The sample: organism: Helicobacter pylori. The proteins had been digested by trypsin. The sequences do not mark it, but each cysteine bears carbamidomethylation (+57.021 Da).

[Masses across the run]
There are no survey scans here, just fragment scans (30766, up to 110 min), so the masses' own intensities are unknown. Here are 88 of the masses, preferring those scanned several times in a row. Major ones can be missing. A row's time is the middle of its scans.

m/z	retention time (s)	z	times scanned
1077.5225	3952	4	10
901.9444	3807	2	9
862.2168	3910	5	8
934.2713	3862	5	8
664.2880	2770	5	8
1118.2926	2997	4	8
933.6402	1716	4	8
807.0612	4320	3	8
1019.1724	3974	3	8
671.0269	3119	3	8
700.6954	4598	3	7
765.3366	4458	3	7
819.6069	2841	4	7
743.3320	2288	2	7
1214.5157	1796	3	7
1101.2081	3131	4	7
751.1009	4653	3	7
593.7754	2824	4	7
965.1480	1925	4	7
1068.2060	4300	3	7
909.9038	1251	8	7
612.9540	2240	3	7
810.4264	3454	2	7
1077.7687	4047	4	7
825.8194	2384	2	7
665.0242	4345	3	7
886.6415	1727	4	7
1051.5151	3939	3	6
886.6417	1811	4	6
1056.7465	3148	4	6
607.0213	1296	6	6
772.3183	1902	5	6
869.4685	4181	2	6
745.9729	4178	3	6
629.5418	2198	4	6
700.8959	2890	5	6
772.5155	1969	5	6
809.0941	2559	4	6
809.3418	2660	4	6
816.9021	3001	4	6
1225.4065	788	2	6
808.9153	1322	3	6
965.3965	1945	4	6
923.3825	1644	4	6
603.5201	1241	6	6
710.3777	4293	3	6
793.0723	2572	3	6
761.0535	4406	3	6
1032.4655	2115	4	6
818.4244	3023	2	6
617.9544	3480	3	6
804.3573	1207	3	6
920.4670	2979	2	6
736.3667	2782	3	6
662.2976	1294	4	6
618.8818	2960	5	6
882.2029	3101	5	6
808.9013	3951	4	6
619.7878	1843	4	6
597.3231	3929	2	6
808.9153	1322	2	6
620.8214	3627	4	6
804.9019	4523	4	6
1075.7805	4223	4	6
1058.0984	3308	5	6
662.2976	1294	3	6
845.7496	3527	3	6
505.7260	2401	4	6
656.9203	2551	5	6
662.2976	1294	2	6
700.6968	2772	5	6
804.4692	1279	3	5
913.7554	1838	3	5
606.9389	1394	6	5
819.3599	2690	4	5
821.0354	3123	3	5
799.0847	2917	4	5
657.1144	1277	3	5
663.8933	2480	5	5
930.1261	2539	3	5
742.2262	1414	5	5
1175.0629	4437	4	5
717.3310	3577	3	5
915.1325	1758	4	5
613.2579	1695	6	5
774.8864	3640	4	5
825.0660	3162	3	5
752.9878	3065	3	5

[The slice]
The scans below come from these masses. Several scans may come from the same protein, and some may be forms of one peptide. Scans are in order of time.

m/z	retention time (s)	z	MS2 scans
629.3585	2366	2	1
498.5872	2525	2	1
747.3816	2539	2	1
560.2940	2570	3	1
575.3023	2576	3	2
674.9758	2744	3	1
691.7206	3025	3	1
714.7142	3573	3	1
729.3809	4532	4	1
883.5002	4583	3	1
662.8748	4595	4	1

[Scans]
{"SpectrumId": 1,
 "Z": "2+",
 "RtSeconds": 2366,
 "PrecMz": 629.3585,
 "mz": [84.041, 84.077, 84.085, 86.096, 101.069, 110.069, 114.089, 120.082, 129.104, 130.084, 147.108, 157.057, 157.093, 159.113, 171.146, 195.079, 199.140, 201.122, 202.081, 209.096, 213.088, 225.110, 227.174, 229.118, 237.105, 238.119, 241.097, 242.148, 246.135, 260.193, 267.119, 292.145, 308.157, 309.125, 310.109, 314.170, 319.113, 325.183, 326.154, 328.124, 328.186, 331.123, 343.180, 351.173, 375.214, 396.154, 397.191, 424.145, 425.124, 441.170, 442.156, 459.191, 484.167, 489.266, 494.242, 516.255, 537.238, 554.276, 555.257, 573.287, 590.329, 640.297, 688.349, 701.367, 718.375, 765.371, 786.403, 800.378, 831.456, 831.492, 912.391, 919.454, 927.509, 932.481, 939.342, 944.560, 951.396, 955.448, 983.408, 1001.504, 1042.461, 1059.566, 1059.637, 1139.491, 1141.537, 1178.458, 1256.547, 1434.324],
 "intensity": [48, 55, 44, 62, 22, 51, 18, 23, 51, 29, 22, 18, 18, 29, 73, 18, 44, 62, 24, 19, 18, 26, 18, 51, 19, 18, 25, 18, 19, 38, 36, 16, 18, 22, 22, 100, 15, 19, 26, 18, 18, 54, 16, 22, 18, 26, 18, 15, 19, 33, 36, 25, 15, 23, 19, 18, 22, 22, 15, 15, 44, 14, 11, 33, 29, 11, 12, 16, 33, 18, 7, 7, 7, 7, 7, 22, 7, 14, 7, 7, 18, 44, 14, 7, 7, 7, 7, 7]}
Best hit: VVDLLQTNDLK
Estimated confidence: 0.99
Next best: none found
Protein: Biopolymer transporter ExbD (F7218_03230, A0A0K9MPI7)
Fragment assignments:
86.096	L/I immonium
101.069	Q immonium
129.104	y1-H2O
130.084	y1-NH3
171.146	a2
199.140	b2
260.193	y2
314.170	b3
328.186	VDL internal
331.123	TND internal
351.173	y6-NH3++
489.266	y4
573.287	y5-NH3
718.375	y6
831.456	y7
927.509	y8-NH3
944.560	y8
1059.566	y9

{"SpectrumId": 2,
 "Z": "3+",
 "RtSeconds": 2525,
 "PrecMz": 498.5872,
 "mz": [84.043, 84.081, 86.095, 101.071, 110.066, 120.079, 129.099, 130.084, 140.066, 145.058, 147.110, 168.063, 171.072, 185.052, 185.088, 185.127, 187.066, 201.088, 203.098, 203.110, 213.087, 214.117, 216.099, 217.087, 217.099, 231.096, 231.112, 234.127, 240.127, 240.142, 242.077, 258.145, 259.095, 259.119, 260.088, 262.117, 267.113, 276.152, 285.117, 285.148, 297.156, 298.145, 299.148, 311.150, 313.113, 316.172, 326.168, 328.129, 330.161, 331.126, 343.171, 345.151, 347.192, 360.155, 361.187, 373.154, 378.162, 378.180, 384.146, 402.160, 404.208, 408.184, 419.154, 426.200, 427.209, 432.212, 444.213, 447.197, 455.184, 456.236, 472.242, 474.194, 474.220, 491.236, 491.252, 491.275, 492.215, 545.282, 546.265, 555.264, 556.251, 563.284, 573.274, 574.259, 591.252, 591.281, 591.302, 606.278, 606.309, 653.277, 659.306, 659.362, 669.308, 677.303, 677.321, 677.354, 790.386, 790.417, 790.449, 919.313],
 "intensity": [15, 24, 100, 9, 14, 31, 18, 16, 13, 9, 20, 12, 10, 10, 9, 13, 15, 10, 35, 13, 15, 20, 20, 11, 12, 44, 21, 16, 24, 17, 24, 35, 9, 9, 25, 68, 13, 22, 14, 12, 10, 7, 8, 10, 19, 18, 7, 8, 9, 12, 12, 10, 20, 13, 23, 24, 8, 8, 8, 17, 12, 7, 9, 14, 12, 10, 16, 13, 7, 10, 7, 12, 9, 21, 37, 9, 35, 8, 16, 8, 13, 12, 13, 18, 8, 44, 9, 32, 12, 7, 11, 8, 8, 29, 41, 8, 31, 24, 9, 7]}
Best hit: TEFNVILADSGAEK
Estimated confidence: 0.99
Next best: none found
Protein: Large ribosomal subunit protein bL12 (rplL, P55834)
Fragment assignments:
84.043	E-H2O immonium
84.081	K-NH3 immonium
86.095	L/I immonium
120.079	F immonium
130.084	y1-NH3
147.110	y1
203.098	a2
213.087	b2-H2O
231.096	b2
242.077	DSG-H2O internal
258.145	y2-H2O
260.088	DSG internal
276.152	y2
330.161	y3-NH3
347.192	y3
360.155	b3-H2O
361.187	FNV internal
378.162	b3
404.208	y4
474.194	b4-H2O
474.220	y5-NH3
491.252	y5
492.215	b4
573.274	b5-H2O
574.259	b5-NH3
591.281	b5
606.278	y6
659.306	y7-H2O
677.303	y7
790.386	y8

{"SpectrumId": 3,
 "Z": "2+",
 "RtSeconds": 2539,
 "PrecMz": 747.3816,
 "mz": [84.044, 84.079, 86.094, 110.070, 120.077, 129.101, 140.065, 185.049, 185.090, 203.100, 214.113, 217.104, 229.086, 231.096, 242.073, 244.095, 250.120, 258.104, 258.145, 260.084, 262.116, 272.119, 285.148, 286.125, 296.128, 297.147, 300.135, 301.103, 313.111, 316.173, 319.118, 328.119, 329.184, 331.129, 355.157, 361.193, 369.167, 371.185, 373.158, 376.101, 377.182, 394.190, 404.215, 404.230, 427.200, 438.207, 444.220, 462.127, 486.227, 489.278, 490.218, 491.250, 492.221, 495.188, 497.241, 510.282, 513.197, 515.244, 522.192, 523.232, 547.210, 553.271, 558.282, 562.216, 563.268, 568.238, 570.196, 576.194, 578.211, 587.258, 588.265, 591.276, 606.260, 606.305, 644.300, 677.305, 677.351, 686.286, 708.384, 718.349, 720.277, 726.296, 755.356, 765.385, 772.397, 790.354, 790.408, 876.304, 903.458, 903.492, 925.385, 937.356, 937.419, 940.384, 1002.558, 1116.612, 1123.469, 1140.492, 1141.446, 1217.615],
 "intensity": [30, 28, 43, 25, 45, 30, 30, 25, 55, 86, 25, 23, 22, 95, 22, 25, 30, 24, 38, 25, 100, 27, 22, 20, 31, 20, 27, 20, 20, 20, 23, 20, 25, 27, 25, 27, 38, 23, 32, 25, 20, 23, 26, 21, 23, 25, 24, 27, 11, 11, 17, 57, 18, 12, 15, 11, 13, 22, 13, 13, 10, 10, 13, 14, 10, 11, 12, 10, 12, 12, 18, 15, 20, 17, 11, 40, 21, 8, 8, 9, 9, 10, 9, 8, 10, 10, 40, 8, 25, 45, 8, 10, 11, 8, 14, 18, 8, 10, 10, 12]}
The same neutral mass as scan 2, in a different charge state and at about the same time. The peaks in common include that scan's b2, b4, b5, y4, y5 and y7.
Best hit: TEFNVILADSGAEK
Estimated confidence: 0.99
Next best: none found
Protein: Large ribosomal subunit protein bL12 (rplL, P55834)
Fragment assignments:
84.044	E-H2O immonium
86.094	L/I immonium
203.100	a2
231.096	b2
258.145	y2-H2O
329.184	y3-H2O
331.129	ADSG internal
404.215	y4
491.250	y5
492.221	b4
588.265	y6-H2O
591.276	b5
677.305	y7
772.397	y8-H2O
790.408	y8
903.492	y9
1002.558	y10
1116.612	y11

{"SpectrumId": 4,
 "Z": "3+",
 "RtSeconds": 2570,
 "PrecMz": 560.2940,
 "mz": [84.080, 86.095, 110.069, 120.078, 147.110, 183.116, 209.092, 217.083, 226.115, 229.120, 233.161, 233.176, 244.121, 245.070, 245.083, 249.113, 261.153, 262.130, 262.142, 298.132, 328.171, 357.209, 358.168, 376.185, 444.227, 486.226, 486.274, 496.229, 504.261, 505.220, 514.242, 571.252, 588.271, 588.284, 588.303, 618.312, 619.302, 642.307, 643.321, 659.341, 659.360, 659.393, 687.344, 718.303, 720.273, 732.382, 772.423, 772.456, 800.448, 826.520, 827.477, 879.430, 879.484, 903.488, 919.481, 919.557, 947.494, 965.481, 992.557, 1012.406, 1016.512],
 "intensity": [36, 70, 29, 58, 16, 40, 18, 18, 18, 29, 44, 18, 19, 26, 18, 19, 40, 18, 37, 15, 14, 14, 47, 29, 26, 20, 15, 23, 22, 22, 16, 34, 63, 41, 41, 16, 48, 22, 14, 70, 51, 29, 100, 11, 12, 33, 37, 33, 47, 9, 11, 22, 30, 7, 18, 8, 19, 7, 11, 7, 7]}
Best hit: RAESSGVIFIDEIDK
Estimated confidence: 0.99
Next best: none found
Protein: ATP-dependent protease ATPase subunit HslU (hslU, O25254)
Fragment assignments:
84.080	K-NH3 immonium
86.095	L/I immonium
120.078	F immonium
147.110	y1
244.121	y4-NH3++
262.142	y2
357.209	y3-H2O
376.185	FID internal
444.227	b4
504.261	y4
571.252	b6-NH3
588.271	b6
588.303	b11++
619.302	y5
687.344	b7
732.382	y6
879.430	y7
947.494	b9

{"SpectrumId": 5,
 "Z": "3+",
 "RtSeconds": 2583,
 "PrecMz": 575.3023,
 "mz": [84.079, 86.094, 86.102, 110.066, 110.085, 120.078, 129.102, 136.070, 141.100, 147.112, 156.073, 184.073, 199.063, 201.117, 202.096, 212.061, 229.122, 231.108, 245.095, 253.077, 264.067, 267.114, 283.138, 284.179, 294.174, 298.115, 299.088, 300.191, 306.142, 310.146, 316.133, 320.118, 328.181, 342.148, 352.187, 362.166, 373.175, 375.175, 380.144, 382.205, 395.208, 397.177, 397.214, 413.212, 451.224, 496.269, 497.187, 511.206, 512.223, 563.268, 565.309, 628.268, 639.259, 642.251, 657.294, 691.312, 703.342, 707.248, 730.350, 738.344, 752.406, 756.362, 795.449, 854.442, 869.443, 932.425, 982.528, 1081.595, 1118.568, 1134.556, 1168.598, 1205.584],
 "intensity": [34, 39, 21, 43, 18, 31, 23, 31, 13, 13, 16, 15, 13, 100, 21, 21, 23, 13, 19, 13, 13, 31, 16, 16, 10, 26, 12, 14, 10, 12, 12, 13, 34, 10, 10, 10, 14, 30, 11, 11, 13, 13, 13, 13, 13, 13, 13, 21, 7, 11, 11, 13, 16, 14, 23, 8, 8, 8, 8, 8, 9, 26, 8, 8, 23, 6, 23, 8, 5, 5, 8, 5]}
Best hit: DLVNNSVLLVEN[+0.9840]EHK
Estimated confidence: 0.98
Next best: none found
Protein: ATP-dependent protease ATPase subunit HslU (hslU, O25254)
Fragment assignments:
86.094	L/I immonium
129.102	y1-H2O
147.112	y1
229.122	b2
284.179	y2
300.191	a3
328.181	b3
395.208	y3-H2O
413.212	y3
511.206	y4-NH3
657.294	y5
738.344	y6-H2O
756.362	y6
869.443	y7
982.528	y8
1081.595	y9
1168.598	y10

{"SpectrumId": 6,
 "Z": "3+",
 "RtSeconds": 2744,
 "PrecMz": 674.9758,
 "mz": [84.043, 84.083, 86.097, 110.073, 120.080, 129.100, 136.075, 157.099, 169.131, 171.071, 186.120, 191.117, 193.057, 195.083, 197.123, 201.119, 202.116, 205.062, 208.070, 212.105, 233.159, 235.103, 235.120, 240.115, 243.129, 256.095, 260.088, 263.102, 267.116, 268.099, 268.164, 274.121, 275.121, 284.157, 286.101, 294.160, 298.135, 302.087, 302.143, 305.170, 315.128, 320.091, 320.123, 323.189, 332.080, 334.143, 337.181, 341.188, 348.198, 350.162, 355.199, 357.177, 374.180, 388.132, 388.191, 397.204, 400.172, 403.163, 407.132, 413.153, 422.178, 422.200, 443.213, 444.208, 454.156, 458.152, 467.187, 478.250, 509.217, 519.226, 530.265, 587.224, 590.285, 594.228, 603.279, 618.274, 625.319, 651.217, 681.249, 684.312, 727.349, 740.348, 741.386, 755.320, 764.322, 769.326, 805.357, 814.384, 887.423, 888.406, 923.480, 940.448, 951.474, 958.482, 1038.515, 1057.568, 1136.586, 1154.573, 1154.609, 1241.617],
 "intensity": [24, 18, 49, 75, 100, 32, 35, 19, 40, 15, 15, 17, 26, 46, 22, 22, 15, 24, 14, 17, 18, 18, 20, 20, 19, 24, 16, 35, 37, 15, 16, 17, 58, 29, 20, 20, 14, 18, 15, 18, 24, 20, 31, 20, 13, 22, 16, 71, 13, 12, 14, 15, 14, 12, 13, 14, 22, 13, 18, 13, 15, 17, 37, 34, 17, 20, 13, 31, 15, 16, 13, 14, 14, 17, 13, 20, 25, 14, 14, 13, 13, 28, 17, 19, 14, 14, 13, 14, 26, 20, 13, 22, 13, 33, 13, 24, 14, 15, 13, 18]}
Best hit: DSM[+15.9949]GDFLSPVAFDFHHGK
Estimated confidence: 0.90
Next best: none found
Protein: Superoxide dismutase [Fe] (sodB, Q9ZKE6)
Fragment assignments:
86.097	L/I immonium
110.073	H immonium
120.080	F immonium
268.164	PVA internal
284.157	SPV internal
286.101	b3-CH4SO
320.091	M[+15.9949]GD internal
320.123	GDF internal
341.188	y3
355.199	SPVA internal
444.208	y7++
458.152	b5-CH4SO
478.250	y4
625.319	y5
651.217	b6-H2O
740.348	y6
887.423	y7
940.448	y8-H2O
1136.586	y10-H2O
1154.573	y10
1241.617	y11

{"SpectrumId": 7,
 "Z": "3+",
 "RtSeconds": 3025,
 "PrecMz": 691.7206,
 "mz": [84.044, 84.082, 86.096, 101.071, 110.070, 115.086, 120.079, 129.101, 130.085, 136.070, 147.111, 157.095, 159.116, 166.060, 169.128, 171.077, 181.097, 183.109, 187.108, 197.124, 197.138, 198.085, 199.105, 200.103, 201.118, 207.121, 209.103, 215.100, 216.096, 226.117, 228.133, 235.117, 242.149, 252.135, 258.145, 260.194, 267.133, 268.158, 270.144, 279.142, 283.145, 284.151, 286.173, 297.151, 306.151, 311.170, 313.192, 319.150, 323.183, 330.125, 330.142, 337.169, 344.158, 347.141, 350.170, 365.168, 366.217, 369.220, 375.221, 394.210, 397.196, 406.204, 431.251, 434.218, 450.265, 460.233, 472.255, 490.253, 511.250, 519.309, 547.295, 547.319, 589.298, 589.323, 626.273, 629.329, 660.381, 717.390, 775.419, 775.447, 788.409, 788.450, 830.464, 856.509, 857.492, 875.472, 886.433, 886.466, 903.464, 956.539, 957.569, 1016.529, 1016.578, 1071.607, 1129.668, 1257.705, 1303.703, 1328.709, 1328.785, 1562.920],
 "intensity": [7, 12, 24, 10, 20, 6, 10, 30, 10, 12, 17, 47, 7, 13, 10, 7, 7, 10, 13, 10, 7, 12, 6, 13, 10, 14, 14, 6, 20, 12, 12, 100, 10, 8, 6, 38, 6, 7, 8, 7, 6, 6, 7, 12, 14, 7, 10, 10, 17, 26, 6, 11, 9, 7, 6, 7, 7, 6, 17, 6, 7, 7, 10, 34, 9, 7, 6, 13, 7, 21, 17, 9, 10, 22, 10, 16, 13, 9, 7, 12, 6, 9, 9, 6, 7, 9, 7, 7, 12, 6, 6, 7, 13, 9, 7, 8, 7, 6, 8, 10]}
Best hit: VGASPVPHAQILQSVVDDLK
Estimated confidence: 0.99
Next best: none found
Protein: a variant or close relative of Lipoprotein (EC547_01395, A0AB37V165)
Fragment assignments:
84.044	Q-NH3 immonium
84.082	K-NH3 immonium
86.096	L/I immonium
101.071	Q immonium
110.070	H immonium
129.101	a2
130.085	y1-NH3
147.111	y1
157.095	b2
198.085	GAS-H2O internal
216.096	GAS internal
228.133	b3
260.194	y2
286.173	SVV internal
297.151	b4-H2O
375.221	y3
394.210	b5-H2O
490.253	y4
547.295	PHAQI internal
589.323	y5
660.381	PHAQIL internal
775.419	y7
886.466	y8-NH3
903.464	y8
1016.578	y9
1129.668	y10
1257.705	y11

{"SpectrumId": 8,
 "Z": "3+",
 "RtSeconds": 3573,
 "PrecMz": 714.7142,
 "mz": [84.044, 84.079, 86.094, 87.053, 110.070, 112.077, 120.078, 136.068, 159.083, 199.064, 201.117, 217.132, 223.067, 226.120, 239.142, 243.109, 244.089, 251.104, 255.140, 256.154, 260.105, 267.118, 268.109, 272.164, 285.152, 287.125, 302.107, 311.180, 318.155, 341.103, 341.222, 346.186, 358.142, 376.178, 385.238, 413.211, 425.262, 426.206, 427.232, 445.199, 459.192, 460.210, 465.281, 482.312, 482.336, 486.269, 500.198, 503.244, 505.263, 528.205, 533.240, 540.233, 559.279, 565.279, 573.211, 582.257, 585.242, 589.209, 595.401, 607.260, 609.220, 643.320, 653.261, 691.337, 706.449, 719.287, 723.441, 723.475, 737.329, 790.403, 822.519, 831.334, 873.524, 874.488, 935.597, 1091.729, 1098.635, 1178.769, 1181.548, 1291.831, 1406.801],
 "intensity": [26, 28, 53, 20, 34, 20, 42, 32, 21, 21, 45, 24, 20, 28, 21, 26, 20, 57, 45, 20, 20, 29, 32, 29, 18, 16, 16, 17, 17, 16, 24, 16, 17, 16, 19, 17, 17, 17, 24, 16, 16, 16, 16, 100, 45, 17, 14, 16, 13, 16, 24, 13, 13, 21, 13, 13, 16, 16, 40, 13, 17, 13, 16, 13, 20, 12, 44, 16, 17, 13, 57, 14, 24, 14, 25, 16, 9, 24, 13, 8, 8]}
Best hit: DYNTDQNISGVLVQLPLPR
Estimated confidence: 0.90
Next best: none found
Protein: a variant or close relative of Bifunctional protein FolD (folD, A0ABD6HI99)
Fragment assignments:
84.044	Q-NH3 immonium
86.094	L/I immonium
251.104	a2
341.222	LVQ internal
465.281	y4-NH3
482.312	y4
595.401	y5
609.220	b5
723.441	y6
822.519	y7
935.597	y8
1291.831	y12

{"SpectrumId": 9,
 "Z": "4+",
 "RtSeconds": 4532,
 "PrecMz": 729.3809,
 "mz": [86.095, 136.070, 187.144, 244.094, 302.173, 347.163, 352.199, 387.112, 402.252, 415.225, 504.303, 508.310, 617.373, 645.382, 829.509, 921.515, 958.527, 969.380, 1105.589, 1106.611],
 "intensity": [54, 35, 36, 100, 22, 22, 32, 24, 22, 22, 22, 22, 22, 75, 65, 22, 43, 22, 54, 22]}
Best hit: DQVSGLLHTIELSSDDVFEAIKDQVR
Estimated confidence: 0.60
Next best: another sequence or form (prob. 0.40)
Protein: Cell shape-determining protein MreB (mreB, A0A2A6WC03), if the peptide is right
Fragment assignments:
86.095	L/I immonium
244.094	b2
352.199	LHT internal
402.252	y3
958.527	y8
1105.589	y9

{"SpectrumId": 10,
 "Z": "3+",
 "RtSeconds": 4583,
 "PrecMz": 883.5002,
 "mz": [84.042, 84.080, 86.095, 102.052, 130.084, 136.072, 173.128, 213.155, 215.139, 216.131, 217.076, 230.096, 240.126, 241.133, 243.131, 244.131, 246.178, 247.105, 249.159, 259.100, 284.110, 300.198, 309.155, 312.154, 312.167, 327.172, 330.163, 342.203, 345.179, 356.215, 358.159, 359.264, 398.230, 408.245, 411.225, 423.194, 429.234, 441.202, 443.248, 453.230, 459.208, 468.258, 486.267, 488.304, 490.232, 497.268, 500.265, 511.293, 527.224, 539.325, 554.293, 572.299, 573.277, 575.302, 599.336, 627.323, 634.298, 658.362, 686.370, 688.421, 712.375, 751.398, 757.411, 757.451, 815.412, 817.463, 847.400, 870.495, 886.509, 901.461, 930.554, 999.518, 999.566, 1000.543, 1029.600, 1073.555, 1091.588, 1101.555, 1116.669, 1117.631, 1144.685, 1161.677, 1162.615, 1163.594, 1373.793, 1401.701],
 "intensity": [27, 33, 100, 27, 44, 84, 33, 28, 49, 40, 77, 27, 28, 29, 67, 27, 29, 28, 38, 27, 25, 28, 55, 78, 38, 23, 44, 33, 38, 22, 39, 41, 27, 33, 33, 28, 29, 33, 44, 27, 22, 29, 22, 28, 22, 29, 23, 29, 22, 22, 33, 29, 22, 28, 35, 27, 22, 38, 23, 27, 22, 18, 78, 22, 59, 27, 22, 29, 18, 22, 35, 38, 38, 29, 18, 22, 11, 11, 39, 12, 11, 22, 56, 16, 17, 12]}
Best hit: AISKEEVLEYIGSLSVLELSELVK
Estimated confidence: 0.99
Next best: none found
Protein: Large ribosomal subunit protein bL12 (rplL, P55834)
Fragment assignments:
84.080	K-NH3 immonium
86.095	L/I immonium
130.084	y1-NH3
246.178	y2
312.154	ELS-H2O internal
330.163	ELS internal
342.203	EVL internal
356.215	LEL internal
358.159	EEV internal
359.264	y3
429.234	SVLE internal
443.248	LELS internal
459.208	ELSE internal
488.304	y4
500.265	b9++
511.293	b5-H2O
688.421	y6
757.411	b7
817.463	y7
870.495	b8
930.554	y8
999.518	b9
1029.600	y9
1116.669	y10
1162.615	b10
1373.793	y13
1401.701	b13-H2O

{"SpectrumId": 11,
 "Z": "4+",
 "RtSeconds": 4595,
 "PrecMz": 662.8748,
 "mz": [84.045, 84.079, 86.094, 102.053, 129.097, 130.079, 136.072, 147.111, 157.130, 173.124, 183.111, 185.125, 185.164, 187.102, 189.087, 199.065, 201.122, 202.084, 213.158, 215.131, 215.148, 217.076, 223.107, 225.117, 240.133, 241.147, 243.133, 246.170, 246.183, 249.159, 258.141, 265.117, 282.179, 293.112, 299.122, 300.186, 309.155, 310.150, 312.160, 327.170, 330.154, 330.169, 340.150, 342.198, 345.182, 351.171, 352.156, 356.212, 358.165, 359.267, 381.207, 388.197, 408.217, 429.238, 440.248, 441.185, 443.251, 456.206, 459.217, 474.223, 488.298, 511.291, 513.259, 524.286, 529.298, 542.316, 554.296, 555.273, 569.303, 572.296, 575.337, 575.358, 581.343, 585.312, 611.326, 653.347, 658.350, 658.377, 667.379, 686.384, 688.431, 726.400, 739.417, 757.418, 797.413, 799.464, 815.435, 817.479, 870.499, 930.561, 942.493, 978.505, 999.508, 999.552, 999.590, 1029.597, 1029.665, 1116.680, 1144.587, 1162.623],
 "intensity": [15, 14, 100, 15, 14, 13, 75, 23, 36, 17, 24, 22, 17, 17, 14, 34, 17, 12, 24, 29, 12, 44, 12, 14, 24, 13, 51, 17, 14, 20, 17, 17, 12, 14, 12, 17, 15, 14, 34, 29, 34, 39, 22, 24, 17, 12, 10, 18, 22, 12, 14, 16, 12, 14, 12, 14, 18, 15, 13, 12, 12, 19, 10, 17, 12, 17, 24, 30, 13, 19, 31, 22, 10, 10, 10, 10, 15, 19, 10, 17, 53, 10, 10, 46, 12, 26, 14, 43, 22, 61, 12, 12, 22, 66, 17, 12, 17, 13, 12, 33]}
The same neutral mass as scan 10, at another charge and at about the same time. The peaks in common include scan 10's b10, y2, y3, y4, y6, y7, y8 and y10.
Best hit: AISKEEVLEYIGSLSVLELSELVK
Estimated confidence: 0.99
Next best: none found
Protein: Large ribosomal subunit protein bL12 (rplL, P55834)
Fragment assignments:
84.045	E-H2O immonium
86.094	L/I immonium
147.111	y1
246.183	y2
312.160	ELS-H2O internal
327.170	SKE-H2O internal
330.169	ELS internal
345.182	SKE internal
358.165	EEV internal
359.267	y3
429.238	SVLE internal
443.251	LELS internal
474.223	SKEE internal
488.298	y4
511.291	b5-H2O
529.298	b5
575.337	y5
658.350	b6
658.377	prec-H2O++++
688.431	y6
739.417	b7-H2O
757.418	b7
799.464	y7-H2O
817.479	y7
870.499	b8
930.561	y8
999.552	b9
1116.680	y10
1144.587	b10-H2O
1162.623	b10

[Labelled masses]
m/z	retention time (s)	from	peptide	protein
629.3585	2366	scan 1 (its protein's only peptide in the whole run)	VVDLLQTNDLK	Biopolymer transporter ExbD (A0A0K9MPI7) (rests on one peptide)
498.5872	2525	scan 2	TEFNVILADSGAEK	rplL
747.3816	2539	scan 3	TEFNVILADSGAEK	rplL
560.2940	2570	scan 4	RAESSGVIFIDEIDK	hslU
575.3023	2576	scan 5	DLVNNSVLLVEN[+0.9840]EHK	hslU
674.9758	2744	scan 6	DSM[+15.9949]GDFLSPVAFDFHHGK	sodB
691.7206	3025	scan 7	VGASPVPHAQILQSVVDDLK	a variant or close relative of Lipoprotein (A0AB37V165)
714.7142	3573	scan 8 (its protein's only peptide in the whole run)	DYNTDQNISGVLVQLPLPR	a variant or close relative of folD (rests on one peptide)
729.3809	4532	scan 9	DQVSGLLHTIELSSDDVFEAIKDQVR (uncertain)	mreB, if the peptide is right
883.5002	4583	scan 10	AISKEEVLEYIGSLSVLELSELVK	rplL
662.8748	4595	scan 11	AISKEEVLEYIGSLSVLELSELVK	rplL

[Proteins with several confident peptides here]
- Scans 2, 3, 10 and 11: 2 peptides of Large ribosomal subunit protein bL12 (rplL, P55834). These scans cover residues 2-25 and 57-70 of its 125 residues.
- Scans 4 and 5: 2 peptides of ATP-dependent protease ATPase subunit HslU (hslU, O25254). These scans cover residues 104-118 and 245-259 of its 443 residues.